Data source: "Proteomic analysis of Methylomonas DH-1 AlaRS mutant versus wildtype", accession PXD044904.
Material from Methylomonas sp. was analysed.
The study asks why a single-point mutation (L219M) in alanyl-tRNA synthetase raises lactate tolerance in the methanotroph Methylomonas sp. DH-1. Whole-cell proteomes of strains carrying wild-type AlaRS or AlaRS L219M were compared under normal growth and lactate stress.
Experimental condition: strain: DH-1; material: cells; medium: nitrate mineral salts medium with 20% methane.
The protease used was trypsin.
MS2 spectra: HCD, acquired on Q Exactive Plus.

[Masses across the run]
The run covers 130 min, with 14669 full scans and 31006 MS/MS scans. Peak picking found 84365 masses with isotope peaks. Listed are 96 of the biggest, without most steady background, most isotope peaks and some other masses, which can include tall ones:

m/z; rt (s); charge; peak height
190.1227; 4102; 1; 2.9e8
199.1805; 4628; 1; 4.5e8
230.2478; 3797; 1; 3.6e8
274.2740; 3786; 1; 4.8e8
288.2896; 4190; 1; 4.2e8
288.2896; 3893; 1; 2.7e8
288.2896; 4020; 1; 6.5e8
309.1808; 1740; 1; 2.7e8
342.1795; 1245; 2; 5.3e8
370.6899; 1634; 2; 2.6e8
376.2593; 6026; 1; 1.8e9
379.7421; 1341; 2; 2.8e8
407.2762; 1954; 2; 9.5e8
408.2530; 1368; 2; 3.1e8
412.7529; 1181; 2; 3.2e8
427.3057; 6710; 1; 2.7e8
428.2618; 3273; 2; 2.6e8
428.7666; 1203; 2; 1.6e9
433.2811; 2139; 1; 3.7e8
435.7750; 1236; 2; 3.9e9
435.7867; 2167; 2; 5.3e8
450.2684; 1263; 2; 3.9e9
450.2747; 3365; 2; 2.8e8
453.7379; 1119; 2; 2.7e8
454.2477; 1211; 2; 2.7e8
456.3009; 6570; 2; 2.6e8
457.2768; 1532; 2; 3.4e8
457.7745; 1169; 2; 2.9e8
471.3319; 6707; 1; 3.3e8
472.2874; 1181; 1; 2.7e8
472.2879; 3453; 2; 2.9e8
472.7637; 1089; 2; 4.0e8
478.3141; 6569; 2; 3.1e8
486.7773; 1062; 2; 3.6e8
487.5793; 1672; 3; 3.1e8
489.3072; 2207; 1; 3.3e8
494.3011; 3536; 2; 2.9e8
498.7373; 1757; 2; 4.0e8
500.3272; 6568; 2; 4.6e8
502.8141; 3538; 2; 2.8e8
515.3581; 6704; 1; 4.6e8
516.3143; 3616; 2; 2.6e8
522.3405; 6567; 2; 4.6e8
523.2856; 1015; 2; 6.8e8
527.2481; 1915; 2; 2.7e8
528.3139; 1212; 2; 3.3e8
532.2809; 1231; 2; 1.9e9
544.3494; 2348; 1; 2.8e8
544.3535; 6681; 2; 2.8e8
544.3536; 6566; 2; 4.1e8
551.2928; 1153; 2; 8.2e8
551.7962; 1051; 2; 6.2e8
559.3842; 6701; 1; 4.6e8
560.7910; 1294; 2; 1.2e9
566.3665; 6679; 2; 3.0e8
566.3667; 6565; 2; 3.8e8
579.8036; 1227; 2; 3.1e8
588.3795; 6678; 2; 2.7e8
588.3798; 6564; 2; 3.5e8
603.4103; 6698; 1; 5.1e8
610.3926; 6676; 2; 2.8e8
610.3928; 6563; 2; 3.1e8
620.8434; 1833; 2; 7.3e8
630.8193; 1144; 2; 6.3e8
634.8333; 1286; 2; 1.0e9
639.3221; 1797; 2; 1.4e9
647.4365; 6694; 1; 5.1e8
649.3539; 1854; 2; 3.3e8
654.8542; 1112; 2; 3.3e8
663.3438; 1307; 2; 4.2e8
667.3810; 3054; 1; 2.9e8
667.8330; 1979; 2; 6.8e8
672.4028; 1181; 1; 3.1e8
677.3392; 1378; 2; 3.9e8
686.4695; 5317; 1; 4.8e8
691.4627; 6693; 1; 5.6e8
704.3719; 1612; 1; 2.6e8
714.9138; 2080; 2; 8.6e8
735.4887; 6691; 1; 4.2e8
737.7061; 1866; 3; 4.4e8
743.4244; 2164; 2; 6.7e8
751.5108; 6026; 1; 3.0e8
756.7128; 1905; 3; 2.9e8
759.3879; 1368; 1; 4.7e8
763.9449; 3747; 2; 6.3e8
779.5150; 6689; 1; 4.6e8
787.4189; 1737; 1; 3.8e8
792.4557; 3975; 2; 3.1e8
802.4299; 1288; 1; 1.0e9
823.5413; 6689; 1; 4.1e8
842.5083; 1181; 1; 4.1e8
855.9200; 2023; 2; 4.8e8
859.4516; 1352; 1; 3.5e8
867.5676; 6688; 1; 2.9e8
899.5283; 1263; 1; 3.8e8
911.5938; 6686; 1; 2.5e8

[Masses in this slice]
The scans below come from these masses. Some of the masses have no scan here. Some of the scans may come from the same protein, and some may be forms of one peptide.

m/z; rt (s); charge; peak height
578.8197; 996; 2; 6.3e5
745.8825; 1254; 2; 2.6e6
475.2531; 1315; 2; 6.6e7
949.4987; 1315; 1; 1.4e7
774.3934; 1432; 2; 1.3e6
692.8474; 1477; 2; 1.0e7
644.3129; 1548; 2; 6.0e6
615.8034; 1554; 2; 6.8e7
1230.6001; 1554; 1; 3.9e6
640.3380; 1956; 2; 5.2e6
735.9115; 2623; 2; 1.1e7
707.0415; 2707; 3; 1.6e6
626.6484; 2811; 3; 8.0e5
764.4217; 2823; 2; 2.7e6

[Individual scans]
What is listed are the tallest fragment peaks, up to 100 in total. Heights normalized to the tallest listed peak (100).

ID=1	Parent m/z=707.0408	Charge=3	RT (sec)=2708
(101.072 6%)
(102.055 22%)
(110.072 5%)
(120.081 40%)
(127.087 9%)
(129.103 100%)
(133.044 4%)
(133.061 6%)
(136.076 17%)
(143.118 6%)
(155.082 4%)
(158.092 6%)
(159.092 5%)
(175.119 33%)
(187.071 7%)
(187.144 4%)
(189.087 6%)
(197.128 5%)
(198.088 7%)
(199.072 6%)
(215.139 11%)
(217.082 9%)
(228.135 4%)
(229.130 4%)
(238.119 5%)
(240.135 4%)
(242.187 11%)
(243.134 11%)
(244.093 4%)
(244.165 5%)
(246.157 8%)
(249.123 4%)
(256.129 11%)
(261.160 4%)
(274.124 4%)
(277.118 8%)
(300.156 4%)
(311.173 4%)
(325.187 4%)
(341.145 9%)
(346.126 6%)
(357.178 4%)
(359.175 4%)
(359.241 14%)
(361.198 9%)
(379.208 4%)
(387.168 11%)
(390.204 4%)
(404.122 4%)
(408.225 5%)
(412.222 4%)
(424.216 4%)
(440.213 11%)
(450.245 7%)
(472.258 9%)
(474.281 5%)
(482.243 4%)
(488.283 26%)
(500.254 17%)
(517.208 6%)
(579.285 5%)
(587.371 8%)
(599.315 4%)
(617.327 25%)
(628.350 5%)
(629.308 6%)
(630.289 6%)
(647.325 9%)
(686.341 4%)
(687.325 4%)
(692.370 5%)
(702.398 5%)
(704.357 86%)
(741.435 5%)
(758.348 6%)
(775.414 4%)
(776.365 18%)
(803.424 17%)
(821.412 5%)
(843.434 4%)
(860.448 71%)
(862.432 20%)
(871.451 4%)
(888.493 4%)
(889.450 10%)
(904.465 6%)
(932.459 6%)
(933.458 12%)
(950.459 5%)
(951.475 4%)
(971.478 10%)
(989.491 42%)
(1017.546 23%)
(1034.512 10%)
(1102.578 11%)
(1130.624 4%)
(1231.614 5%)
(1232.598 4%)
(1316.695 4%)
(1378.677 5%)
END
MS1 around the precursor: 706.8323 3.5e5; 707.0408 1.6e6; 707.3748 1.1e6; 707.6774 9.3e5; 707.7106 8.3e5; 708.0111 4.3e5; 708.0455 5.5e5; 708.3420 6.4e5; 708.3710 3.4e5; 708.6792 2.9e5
Annotated peaks: 704.357 y6, 860.448 y8, 989.491 y9, 120.081 immonium F, 175.119 y1, 488.283 y4, 617.327 y5, 1017.546 b9, 102.055 immonium E, 862.432 y15++, 803.424 y7, 500.254 internal PGTML, 359.241 y3, 215.139 internal EI-CO, 387.168 internal PGTM, 243.134 internal EI, 1102.578 y10, 242.187 b2, 256.129 internal PGT, 971.478 y9-H2O, 127.087 internal PG-CO, 217.082 internal SE, 647.325 internal PGTMLF, 246.157 y2, 277.118 internal FE, 187.071 internal EG, 346.126 internal SEE, 158.092 y1-NH3, 189.087 internal SE-CO, 199.072 internal SE-H2O, 1231.614 y11, 741.435 b7, 628.350 b6, 238.119 internal PGT-H2O, 1378.677 y12, 1130.624 b10, 687.325 y6-NH3, 249.123 internal FE-CO, 300.156 internal IEG, 686.341 y6-H2O, 1316.695 b12, 599.315 y5-H2O, 390.204 internal LFE, 261.160 internal LF, 155.082 internal PG, 229.130 y2-NH3
Peptide call: IKPGTMLFEIEGVSEELAR
Match probability: 0.99

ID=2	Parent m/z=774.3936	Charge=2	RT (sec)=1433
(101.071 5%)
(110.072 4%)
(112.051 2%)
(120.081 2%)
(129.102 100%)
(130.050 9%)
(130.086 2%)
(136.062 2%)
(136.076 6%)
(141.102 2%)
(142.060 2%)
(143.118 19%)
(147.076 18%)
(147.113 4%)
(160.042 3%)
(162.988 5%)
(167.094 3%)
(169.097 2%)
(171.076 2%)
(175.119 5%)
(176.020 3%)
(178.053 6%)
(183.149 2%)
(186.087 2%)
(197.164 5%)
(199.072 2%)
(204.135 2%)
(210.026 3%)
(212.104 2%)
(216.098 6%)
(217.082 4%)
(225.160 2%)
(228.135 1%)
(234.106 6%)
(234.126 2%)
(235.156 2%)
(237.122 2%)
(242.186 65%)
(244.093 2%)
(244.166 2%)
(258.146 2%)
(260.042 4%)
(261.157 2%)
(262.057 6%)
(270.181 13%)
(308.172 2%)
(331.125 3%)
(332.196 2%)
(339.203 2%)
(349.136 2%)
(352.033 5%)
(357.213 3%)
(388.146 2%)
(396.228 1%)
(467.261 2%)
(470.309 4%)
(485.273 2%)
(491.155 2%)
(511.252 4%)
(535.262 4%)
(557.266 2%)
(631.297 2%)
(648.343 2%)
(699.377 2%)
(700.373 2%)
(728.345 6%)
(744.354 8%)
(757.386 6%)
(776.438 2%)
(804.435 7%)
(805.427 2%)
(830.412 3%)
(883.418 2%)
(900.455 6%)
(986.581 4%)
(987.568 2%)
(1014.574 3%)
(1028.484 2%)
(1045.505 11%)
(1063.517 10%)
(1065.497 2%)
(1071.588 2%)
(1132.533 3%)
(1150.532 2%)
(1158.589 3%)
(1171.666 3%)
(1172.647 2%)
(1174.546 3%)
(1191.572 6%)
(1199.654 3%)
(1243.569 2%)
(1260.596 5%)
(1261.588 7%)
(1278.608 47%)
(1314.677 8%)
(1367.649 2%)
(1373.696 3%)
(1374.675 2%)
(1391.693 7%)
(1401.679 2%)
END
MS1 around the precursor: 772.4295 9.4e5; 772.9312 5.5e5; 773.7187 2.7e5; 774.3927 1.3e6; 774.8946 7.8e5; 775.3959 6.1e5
Annotated peaks: 129.102 a1, 242.186 a2, 1278.608 y11, 147.076 y1, 270.181 b2, 1045.505 y9-H2O, 1063.517 y9, 130.050 y1-NH3, 1314.677 b11, 744.354 y7, 1391.693 y12, 804.435 b6, 1261.588 y11-NH3, 234.106 y2, 900.455 y8, 136.076 immonium Y, 1191.572 y10, 216.098 y2-H2O, 1260.596 y11-H2O, 101.071 immonium Q, 217.082 y2-NH3, 986.581 a8, 535.262 internal SQYR, 511.252 internal PLGQD, 1171.666 a10, 357.213 b3, 331.125 y3-H2O, 1199.654 b10, 1174.546 y10-NH3, 1014.574 b8, 186.087 internal GQ, 776.438 a6, 1374.675 y12-NH3, 244.093 internal QD, 339.203 b3-H2O, 467.261 b4-H2O, 485.273 b4, 349.136 y3, 1071.588 b9, 388.146 internal GQDS, 396.228 internal PLGQ
Peptide call: [+57.0215]-VLSQYRPLGQDSQ
Match probability: 0.85

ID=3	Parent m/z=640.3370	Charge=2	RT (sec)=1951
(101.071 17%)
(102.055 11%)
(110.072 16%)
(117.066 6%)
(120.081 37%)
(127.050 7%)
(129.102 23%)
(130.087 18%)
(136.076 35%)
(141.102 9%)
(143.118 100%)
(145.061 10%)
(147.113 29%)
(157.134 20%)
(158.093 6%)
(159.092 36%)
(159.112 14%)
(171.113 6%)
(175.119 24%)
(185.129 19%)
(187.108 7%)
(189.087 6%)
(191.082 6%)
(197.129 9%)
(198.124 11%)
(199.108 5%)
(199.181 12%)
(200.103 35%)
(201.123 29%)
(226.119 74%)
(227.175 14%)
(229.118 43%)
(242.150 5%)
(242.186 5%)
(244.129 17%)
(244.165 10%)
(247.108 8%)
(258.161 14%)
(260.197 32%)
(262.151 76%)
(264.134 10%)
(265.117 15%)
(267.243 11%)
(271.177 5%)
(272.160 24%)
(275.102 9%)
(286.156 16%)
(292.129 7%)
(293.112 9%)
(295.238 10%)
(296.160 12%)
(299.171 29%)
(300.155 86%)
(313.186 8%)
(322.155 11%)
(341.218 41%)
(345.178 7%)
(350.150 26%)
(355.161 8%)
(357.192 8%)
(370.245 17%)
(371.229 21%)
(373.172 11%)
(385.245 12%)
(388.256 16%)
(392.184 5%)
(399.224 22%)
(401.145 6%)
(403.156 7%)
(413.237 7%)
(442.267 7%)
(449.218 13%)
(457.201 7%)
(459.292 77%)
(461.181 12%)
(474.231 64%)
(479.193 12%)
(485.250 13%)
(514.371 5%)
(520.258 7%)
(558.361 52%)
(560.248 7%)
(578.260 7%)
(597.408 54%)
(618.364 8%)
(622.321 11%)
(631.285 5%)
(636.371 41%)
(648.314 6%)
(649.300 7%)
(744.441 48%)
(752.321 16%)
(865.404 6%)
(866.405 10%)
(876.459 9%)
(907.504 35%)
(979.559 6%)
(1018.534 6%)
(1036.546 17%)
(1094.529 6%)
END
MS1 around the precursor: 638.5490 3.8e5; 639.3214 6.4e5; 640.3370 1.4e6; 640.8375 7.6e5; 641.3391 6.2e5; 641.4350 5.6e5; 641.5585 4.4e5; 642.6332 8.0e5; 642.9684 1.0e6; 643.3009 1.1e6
Annotated peaks: 459.292 y4, 226.119 b3-H2O, 558.361 y5, 744.441 y6, 159.092 immonium W, 907.504 y7, 136.076 immonium Y, 260.197 y2, 299.171 internal VAQ, 147.113 y1, 129.102 y1-H2O, 371.229 y3-NH3, 130.087 y1-NH3, 101.071 immonium Q, 244.129 b3, 1036.546 y8, 370.245 y3-H2O, 388.256 y3, 449.218 internal YWV, 485.250 internal WVAQ, 479.193 internal EYW, 461.181 internal EYW-H2O, 373.172 b4, 102.055 immonium E, 145.061 b2, 357.192 internal WVA, 355.161 b4-H2O, 313.186 internal AQI, 578.260 internal VEYW, 345.178 a4, 520.258 internal YWVA, 127.050 b2-H2O, 442.267 y4-NH3, 117.066 a2, 1018.534 y8-H2O, 242.186 y2-H2O, 392.184 internal VEY
Peptide call: GSVEYWVAQIK
Match probability: 0.99

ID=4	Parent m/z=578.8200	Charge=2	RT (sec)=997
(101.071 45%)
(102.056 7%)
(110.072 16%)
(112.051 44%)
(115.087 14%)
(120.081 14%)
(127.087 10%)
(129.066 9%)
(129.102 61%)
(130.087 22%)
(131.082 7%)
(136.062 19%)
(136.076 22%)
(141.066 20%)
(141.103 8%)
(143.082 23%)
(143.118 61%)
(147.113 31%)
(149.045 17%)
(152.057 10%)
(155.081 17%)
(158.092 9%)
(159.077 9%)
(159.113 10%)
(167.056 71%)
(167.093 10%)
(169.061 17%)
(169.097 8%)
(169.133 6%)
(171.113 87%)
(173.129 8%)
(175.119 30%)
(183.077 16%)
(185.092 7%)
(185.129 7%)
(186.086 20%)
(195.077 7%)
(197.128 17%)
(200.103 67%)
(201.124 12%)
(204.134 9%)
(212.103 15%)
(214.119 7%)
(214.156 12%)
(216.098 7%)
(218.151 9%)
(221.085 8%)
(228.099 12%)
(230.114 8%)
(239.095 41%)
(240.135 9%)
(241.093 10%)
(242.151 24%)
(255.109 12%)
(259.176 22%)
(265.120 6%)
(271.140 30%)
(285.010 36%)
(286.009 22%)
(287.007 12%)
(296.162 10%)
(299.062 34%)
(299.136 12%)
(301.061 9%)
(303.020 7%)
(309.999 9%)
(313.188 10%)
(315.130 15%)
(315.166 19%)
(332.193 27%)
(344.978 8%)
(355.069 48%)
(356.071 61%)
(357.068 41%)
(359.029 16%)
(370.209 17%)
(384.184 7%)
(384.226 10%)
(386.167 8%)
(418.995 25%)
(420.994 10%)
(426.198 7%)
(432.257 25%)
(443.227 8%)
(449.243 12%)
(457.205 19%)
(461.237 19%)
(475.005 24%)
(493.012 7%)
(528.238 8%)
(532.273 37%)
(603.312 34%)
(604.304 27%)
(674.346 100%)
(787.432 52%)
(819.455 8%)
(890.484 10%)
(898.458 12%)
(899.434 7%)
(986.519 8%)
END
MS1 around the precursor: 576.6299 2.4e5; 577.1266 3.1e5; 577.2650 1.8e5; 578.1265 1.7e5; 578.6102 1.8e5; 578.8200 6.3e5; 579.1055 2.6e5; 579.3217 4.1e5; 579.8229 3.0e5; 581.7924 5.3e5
Annotated peaks: 674.346 y7, 171.113 b2, 129.102 y1-H2O, 143.118 a2, 787.432 y8, 101.071 immonium Q, 532.273 y5, 603.312 y6, 147.113 y1, 271.140 internal AAQ, 332.193 y3, 242.151 b3, 130.087 y1-NH3, 461.237 y4, 315.166 y3-NH3, 370.209 b4, 315.130 internal AEN, 898.458 y9-NH3, 449.243 y9-H2O++, 214.156 a3, 201.124 y2-NH3, 313.188 internal AQI, 384.226 internal AAQI, 218.151 y2, 386.167 internal AAEN, 986.519 y10, 443.227 y4-H2O, 102.056 immonium E, 214.119 internal AAA
Peptide call: VAAQIAAAENAK
Match probability: 0.99

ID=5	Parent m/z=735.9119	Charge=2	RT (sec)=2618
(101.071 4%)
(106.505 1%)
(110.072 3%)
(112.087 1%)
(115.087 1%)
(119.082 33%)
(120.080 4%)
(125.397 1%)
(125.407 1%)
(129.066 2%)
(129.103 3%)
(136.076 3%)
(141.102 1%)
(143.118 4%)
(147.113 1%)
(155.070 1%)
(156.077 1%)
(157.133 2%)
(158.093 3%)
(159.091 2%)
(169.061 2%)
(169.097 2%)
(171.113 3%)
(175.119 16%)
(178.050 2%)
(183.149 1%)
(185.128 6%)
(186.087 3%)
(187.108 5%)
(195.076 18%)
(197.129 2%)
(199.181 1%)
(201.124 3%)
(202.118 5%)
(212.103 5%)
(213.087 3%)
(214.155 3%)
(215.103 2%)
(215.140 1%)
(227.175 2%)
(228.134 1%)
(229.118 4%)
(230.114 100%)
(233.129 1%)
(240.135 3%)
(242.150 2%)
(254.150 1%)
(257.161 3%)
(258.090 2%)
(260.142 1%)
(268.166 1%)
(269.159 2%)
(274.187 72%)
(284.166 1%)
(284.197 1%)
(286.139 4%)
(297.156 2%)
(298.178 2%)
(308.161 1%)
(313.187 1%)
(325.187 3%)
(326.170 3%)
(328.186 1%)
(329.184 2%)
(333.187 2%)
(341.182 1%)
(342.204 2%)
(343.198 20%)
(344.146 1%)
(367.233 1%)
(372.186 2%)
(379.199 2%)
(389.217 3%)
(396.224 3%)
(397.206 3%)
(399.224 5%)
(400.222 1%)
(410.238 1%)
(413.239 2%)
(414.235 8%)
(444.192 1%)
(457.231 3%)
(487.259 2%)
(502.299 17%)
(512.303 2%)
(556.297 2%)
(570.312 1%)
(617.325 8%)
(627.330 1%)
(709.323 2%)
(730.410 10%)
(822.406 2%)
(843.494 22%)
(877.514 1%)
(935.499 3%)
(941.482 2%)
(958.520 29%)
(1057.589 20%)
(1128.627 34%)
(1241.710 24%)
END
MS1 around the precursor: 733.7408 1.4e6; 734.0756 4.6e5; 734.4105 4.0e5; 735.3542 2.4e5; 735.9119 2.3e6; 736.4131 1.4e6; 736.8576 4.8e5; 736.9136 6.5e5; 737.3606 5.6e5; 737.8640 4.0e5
Annotated peaks: 230.114 b2, 274.187 y2, 1128.627 y10, 958.520 y8, 1241.710 y11, 843.494 y7, 1057.589 y9, 343.198 b3, 502.299 y4, 175.119 y1, 730.410 y6, 414.235 b4, 617.325 y5, 185.128 internal IA, 212.103 b2-H2O, 202.118 a2, 187.108 internal VD-CO, 399.224 internal IAVD, 143.118 internal AV-CO, 101.071 immonium Q, 229.118 internal DL, 286.139 internal AVD, 457.231 internal DLLD, 389.217 y3, 214.155 internal QI-CO, 213.087 b2-NH3, 326.170 b3-NH3, 201.124 internal DL-CO, 325.187 b3-H2O, 158.093 y1-NH3, 397.206 b4-NH3, 257.161 y2-NH3, 171.113 internal AV, 396.224 b4-H2O, 242.150 internal QI, 342.204 internal DLL, 157.133 internal IA-CO, 372.186 y3-NH3, 215.103 internal VD, 227.175 internal LL, 328.186 internal VDL, 284.197 internal IAV, 199.181 internal LL-CO, 313.187 internal QIA, 112.087 immonium R-NH3, 344.146 internal DLD
Peptide call: TQIAVDLLDLDVR
Match probability: 0.99

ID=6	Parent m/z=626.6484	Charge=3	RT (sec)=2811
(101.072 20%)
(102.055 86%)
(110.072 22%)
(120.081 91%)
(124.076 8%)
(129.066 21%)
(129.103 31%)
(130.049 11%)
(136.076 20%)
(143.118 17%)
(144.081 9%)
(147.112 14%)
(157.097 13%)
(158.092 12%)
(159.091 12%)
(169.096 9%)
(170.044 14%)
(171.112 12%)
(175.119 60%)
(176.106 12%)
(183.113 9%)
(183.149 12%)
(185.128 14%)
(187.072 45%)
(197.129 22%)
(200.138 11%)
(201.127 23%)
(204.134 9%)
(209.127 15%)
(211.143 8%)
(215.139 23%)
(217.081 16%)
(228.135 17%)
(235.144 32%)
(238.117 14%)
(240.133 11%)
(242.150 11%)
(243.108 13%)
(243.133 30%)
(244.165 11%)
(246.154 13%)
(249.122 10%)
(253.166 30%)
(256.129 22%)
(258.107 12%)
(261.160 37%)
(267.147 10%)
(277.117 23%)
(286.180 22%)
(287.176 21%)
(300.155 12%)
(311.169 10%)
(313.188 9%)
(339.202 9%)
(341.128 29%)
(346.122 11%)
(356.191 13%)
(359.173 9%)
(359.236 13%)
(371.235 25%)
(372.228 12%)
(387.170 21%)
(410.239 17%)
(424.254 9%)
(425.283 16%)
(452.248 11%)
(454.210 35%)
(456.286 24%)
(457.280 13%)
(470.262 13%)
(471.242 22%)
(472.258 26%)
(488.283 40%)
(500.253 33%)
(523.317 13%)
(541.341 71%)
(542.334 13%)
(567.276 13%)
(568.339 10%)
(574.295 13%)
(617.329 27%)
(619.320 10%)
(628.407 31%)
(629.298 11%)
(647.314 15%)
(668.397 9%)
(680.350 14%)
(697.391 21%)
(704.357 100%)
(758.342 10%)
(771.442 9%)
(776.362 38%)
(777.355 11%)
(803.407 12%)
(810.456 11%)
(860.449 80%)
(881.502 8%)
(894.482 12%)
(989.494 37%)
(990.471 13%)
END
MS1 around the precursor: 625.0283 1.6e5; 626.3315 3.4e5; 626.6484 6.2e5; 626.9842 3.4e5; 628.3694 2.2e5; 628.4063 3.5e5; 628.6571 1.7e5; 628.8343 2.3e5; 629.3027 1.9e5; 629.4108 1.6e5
Relative to scan 1, the neutral mass is about 241.18 Da lighter. Recurring here: that scan's y1, y2, y3, y4, y5, y6, y8 and y9. Moved by the same mass: that scan's b6 to 387.170 (b4 here), b7 to 500.253 (b5 here), b9 to 776.362 (b7 here).
Annotated peaks: 704.357 y6, 120.081 immonium F, 102.055 immonium E, 860.449 y8, 175.119 y1, 488.283 y4, 776.362 b7, 989.494 y9, 500.253 b5, 617.329 y5, 472.258 a5, 256.129 b3, 387.170 b4, 228.135 a3, 647.314 b6, 238.117 b3-H2O, 246.154 y2, 359.236 y3, 158.092 y1-NH3, 300.155 internal IEG, 346.122 internal SEE, 758.342 b7-H2O, 359.173 a4
Peptide call: PGTMLFEIEGVSEELAR
Match probability: 0.99

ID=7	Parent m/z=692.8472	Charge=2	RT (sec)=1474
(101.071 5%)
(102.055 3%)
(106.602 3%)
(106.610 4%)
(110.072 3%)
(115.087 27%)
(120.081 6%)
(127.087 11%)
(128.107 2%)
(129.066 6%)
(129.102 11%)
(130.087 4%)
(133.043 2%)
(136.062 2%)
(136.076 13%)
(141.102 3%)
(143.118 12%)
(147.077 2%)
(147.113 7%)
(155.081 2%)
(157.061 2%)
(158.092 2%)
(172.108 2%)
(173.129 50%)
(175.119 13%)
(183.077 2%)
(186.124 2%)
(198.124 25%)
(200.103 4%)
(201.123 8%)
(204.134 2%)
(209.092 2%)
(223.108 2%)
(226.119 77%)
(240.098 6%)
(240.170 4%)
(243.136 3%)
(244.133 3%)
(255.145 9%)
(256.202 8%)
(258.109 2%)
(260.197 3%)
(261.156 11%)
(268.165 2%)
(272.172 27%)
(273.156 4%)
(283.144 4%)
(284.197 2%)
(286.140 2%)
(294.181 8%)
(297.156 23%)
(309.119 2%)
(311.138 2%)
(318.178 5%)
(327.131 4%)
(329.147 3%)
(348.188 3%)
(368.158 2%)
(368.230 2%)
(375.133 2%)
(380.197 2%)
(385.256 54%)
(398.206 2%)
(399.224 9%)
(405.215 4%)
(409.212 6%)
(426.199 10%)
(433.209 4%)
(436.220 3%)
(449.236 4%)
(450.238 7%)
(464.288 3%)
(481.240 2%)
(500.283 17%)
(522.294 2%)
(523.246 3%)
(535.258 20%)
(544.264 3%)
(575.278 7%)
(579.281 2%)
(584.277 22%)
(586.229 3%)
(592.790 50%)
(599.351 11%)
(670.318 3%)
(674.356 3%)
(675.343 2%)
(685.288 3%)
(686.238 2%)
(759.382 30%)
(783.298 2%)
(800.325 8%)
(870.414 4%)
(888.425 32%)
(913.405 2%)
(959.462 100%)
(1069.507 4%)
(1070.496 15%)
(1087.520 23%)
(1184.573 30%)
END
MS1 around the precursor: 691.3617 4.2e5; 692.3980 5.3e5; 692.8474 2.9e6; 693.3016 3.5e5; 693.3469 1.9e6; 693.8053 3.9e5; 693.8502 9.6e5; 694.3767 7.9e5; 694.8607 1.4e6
Annotated peaks: 959.462 y8, 226.119 internal PQ, 385.256 y3, 592.790 y10++, 173.129 a2, 888.425 y7, 759.382 y6, 1184.573 y10, 272.172 y2, 198.124 internal PQ-CO, 297.156 internal PQA, 1087.520 y9, 584.277 y10-NH3++, 535.258 y9-H2O++, 500.283 y4, 1070.496 y9-NH3, 175.119 y1, 599.351 y5, 426.199 internal PQAE, 255.145 y2-NH3, 201.123 b2, 409.212 b4-NH3, 101.071 immonium Q, 1069.507 y9-H2O, 200.103 internal QA, 870.414 y7-H2O, 102.055 immonium E, 586.229 internal PQAEC[+57.0215], 329.147 internal QAE, 544.264 y9++, 375.133 internal C[+57.0215]VD, 311.138 internal QAE-H2O, 380.197 y6++, 133.043 immonium C(cam), 172.108 internal QA-CO, 158.092 y1-NH3, 368.230 y3-NH3
Peptide call: SIPQAEC[+57.0215]VDLPR
Match probability: 0.99

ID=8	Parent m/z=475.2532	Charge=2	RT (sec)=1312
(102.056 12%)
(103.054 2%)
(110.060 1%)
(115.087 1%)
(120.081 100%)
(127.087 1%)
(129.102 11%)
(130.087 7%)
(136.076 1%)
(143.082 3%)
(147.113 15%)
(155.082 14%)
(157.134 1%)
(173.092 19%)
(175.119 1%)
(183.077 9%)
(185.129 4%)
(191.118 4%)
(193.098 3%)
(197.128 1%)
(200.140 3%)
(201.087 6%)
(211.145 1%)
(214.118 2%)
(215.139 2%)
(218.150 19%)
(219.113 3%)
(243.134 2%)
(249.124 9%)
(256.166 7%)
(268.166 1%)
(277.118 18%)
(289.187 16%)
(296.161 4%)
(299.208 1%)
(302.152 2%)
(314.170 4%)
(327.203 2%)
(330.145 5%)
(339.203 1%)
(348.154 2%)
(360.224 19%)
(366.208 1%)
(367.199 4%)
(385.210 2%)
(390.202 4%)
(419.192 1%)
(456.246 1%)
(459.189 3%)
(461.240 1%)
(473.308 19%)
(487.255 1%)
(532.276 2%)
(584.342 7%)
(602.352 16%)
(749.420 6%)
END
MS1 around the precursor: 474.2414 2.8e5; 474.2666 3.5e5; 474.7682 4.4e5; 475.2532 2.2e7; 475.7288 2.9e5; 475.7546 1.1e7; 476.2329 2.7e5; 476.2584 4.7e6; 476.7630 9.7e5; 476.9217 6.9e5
Annotated peaks: 120.081 immonium F, 473.308 y5, 173.092 a2, 360.224 y4, 218.150 y2, 277.118 internal FE, 289.187 y3, 602.352 y6, 147.113 y1, 102.056 a1, 129.102 y1-H2O, 249.124 internal FE-CO, 183.077 b2-H2O, 584.342 y6-H2O, 130.087 y1-NH3, 256.166 internal LAA, 749.420 y7, 201.087 b2, 330.145 b3-H2O, 185.129 internal LA, 296.161 internal ELA-H2O, 314.170 internal ELA, 191.118 internal AF-CO, 390.202 internal FEL, 143.082 internal AA, 200.140 y2-H2O, 219.113 internal AF, 459.189 b4-H2O, 243.134 internal EL, 385.210 internal ELAA, 215.139 internal EL-CO, 327.203 internal LAAA, 348.154 b3, 214.118 internal AAA, 461.240 internal AFEL, 115.087 internal AA-CO, 157.134 internal LA-CO, 366.208 y7-H2O++
Peptide call: EAFELAAAK
Match probability: 0.99

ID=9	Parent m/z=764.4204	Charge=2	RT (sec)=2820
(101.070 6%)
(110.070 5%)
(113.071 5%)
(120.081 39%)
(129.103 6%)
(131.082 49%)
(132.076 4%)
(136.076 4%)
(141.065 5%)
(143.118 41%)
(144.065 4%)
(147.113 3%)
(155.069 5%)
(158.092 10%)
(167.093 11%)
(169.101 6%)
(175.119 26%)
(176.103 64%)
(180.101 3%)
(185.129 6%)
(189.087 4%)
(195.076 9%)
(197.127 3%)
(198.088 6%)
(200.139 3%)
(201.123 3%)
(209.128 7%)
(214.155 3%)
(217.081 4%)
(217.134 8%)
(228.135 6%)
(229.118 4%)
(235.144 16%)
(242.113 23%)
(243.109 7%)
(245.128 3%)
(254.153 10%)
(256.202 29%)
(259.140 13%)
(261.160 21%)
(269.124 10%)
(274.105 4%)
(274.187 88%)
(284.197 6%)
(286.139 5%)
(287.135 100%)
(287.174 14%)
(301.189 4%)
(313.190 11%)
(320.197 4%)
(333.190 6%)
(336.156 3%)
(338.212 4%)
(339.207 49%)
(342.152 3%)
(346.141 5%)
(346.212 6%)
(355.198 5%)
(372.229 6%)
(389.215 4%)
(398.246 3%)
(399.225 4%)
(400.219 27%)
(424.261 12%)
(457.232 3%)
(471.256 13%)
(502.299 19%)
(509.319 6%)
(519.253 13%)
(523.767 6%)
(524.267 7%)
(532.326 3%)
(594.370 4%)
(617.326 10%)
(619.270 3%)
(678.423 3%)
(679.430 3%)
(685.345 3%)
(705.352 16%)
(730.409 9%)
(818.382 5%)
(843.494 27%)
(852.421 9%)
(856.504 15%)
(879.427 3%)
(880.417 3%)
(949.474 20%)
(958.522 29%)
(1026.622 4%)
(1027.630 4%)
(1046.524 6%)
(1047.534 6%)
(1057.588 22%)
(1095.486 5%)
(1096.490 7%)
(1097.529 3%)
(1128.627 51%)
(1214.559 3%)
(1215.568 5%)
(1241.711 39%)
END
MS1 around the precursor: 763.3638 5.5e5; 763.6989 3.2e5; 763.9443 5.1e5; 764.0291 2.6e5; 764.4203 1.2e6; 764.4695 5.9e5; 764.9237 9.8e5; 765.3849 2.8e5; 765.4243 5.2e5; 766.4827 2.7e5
Relative to scan 5, this peptide measures about 57.02 Da heavier. The peaks in common include scan 5's y4, y5, y6, y7, y8, y9, y10 and y11. Shifted by that mass: that scan's b2 to 287.135, b3 to 400.219, b4 to 471.256.
Annotated peaks: 287.135 b2, 274.187 y2, 1128.627 y10, 131.082 a1, 1241.711 y11, 958.522 y8, 843.494 y7, 400.219 b3, 175.119 y1, 1057.588 y9, 502.299 y4, 259.140 a2, 471.256 b4, 269.124 b2-H2O, 617.326 y5, 158.092 y1-NH3, 730.409 y6, 101.070 immonium Q, 284.197 internal IAV, 185.129 internal IA, 286.139 internal AVD, 229.118 internal DL, 389.215 y3, 399.225 internal IAVD, 457.232 internal DLLD, 685.345 b6, 201.123 internal DL-CO
Peptide call: [+57.0215]-TQIAVDLLDLDVR
Match probability: 0.70

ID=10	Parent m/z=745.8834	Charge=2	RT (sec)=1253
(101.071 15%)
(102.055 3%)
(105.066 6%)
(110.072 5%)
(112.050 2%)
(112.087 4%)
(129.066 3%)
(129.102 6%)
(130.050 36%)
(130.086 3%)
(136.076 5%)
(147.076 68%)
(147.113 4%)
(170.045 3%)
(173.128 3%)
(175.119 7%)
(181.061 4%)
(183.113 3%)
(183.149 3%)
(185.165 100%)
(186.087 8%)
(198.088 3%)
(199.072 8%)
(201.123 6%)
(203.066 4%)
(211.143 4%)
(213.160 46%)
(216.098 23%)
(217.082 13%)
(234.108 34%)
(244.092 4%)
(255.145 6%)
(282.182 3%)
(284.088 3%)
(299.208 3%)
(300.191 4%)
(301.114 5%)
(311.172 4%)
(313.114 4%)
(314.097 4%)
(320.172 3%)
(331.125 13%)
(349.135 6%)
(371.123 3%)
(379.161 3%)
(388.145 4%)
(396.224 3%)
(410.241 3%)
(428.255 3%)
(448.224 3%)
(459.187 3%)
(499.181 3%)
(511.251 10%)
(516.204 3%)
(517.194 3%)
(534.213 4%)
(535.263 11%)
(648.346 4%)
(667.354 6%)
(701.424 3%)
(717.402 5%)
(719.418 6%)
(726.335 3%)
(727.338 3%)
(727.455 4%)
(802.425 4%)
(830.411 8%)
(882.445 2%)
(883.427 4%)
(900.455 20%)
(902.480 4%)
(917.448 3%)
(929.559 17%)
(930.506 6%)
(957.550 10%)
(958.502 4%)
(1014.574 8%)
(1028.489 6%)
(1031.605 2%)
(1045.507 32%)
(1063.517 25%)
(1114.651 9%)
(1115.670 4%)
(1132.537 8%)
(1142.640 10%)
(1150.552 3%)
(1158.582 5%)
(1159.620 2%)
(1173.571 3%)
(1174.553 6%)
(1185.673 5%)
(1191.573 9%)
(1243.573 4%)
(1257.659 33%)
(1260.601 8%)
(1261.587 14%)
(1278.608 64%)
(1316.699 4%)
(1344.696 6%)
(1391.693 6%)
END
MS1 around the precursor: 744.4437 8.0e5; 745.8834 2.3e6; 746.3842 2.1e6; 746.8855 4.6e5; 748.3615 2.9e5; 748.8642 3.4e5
Compared with scan 2, the neutral mass is about 57.02 Da lighter. Recurring here: that scan's y1, y2, y3, y8, y9, y10, y11 and y12. Shifted by that mass: that scan's b2 to 213.160, b3 to 300.191, b4 to 428.255, b8 to 957.550, b9 to 1014.574.
Annotated peaks: 185.165 a2, 147.076 y1, 1278.608 y11, 213.160 b2, 130.050 y1-NH3, 234.108 y2, 1257.659 b11, 1045.507 y9-H2O, 1063.517 y9, 216.098 y2-H2O, 900.455 y8, 929.559 a8, 101.071 immonium Q, 1261.587 y11-NH3, 217.082 y2-NH3, 331.125 y3-H2O, 535.263 internal SQYR, 1142.640 b10, 957.550 b8, 511.251 internal PLGQD, 1191.573 y10, 1014.574 b9, 186.087 internal GQ, 1260.601 y11-H2O, 1344.696 b12, 1174.553 y10-NH3, 349.135 y3, 201.123 internal LS, 1391.693 y12, 301.114 internal GQD, 136.076 immonium Y, 883.427 y8-NH3, 203.066 internal DS, 211.143 internal PL, 388.145 internal GQDS, 534.213 y5, 300.191 b3, 244.092 internal QD, 1316.699 a12, 112.087 immonium R-NH3, 396.224 internal PLGQ, 183.149 internal PL-CO, 410.241 b4-H2O, 379.161 internal SQY, 282.182 b3-H2O, 726.335 y7-H2O, 516.204 y5-H2O, 320.172 internal YR, 517.194 y5-NH3, 1173.571 y10-H2O, 459.187 y4-H2O, 183.113 internal LS-H2O, 428.255 b4, 129.066 y1-H2O, 173.128 internal LS-CO, 882.445 y8-H2O
Peptide call: VLSQYRPLGQDSQ
Match probability: 0.99

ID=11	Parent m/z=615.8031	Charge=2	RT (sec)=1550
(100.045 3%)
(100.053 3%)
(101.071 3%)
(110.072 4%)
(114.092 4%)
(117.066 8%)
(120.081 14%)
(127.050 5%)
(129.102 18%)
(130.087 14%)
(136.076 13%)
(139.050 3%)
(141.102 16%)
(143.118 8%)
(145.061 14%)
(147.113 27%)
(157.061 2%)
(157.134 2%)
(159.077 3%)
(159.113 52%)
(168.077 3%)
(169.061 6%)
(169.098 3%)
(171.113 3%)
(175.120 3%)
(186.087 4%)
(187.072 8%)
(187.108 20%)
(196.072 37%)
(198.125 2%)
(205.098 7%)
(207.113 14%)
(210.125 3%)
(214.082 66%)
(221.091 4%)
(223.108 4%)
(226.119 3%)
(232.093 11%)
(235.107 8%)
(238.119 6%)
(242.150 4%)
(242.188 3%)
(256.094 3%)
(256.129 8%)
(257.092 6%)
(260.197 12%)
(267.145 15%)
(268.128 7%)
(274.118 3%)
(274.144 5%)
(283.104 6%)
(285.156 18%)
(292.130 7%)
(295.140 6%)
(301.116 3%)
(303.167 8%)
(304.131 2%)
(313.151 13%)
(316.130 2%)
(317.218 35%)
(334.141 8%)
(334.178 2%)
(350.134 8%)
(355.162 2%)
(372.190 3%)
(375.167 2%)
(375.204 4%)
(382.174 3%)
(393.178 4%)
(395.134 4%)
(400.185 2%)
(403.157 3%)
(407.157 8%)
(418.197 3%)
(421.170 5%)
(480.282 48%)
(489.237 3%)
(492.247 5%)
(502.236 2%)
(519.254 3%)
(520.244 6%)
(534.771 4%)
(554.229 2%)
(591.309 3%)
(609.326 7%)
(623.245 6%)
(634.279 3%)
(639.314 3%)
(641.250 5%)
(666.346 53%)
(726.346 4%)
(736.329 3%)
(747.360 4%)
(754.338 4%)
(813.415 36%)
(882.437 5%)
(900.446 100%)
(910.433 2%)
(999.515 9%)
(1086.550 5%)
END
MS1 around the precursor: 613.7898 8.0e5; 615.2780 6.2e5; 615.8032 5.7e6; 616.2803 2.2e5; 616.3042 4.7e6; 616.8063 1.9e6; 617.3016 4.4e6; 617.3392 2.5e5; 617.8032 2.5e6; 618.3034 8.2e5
Annotated peaks: 900.446 y8, 214.082 b3-H2O, 666.346 y6, 159.113 internal SV-CO, 480.282 y4, 813.415 y7, 317.218 y3, 147.113 y1, 187.108 internal SV, 129.102 y1-H2O, 207.113 internal SF-CO, 120.081 immonium F, 130.087 y1-NH3, 145.061 b2, 313.151 b4-H2O, 136.076 immonium Y, 260.197 y2, 232.093 b3, 999.515 y9, 407.157 internal GEYG, 117.066 a2, 235.107 internal SF, 334.141 internal FGE, 350.134 internal GEY, 143.118 internal GL-CO, 187.072 internal GE, 609.326 y5, 292.130 internal SFG, 205.098 internal FG, 169.061 internal GE-H2O, 421.170 internal SFGE, 1086.550 y10, 127.050 b2-H2O, 882.437 y8-H2O, 221.091 internal YG, 534.771 y10-H2O++, 169.098 internal SV-H2O, 171.113 internal GL, 242.188 y2-H2O, 274.118 internal SFG-H2O, 418.197 b5, 159.077 internal GE-CO, 591.309 y5-H2O, 334.178 internal VSF, 400.185 b5-H2O, 316.130 internal FGE-H2O
Peptide call: GSSVSFGEYGLK
Match probability: 0.99

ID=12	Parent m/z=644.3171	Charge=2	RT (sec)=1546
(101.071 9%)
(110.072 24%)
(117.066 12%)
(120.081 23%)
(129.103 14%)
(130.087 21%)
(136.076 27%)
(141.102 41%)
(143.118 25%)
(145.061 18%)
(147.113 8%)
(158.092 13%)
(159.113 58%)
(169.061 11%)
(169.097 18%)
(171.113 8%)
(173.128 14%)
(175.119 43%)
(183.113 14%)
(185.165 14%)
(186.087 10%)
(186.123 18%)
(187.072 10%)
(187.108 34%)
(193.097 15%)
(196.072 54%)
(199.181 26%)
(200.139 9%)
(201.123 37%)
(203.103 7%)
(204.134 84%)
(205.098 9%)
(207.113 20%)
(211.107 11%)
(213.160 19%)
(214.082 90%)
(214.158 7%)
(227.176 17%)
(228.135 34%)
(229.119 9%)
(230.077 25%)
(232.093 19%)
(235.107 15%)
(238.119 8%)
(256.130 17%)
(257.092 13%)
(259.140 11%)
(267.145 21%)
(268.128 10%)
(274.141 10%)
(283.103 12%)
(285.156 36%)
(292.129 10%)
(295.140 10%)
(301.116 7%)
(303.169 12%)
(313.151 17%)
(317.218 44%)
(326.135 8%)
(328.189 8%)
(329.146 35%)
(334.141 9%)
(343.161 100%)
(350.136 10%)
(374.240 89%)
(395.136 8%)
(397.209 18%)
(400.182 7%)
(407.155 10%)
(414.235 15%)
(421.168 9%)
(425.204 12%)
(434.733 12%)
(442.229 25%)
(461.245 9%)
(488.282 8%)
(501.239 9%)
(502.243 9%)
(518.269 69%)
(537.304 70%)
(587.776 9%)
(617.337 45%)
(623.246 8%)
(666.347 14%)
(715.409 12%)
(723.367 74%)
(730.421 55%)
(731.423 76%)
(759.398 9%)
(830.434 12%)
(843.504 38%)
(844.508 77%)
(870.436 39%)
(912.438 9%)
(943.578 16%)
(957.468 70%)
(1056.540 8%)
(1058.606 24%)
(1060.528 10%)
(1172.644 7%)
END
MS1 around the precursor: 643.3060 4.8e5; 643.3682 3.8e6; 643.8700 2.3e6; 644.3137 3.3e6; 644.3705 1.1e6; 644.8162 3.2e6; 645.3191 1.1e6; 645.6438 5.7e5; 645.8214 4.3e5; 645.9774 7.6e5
Annotated peaks: none made
Peptide call: unknown

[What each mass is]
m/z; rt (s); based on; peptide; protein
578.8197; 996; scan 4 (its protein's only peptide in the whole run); VAAQIAAAENAK; ParB/Sulfiredoxin domain-containing protein (A0AA91I4F6) (rests on one peptide)
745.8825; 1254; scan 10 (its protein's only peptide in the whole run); VLSQYRPLGQDSQ; TIGR00266 family protein (A0A291IFE2) (rests on one peptide)
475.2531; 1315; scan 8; EAFELAAAK; rplP
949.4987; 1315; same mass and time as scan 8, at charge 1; EAFELAAAK; rplP
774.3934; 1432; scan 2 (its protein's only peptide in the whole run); [+57.0215]-VLSQYRPLGQDSQ; TIGR00266 family protein (A0A291IFE2) (rests on one peptide)
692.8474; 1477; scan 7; SIPQAEC[+57.0215]VDLPR; Uncharacterized protein (A0A177NBR5)
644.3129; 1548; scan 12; unlabelled; -
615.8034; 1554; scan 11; GSSVSFGEYGLK; rplP
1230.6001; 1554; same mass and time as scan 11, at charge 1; GSSVSFGEYGLK; rplP
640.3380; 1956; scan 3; GSVEYWVAQIK; rplP
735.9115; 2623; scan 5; TQIAVDLLDLDVR; Uncharacterized protein (A0A177NBR5)
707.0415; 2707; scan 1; IKPGTMLFEIEGVSEELAR; rplP
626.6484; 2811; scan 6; PGTMLFEIEGVSEELAR; rplP
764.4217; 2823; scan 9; [+57.0215]-TQIAVDLLDLDVR (uncertain); Uncharacterized protein (A0A177NBR5), if the peptide is right

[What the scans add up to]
- Scans 1, 3, 6, 8 and 11: 5 peptides of Large ribosomal subunit protein uL16 (rplP, A0A177LST9, Methylomonas methanica). These scans cover residues 24-35 and 88-124 of its 137 residues.
- Scans 5 and 7: 2 peptides of Uncharacterized protein (A1507_13840, A0A177NBR5, Methylomonas koyamae). These scans cover residues 65-76 and 80-92 of its 207 residues. Scan 9 may belong here too.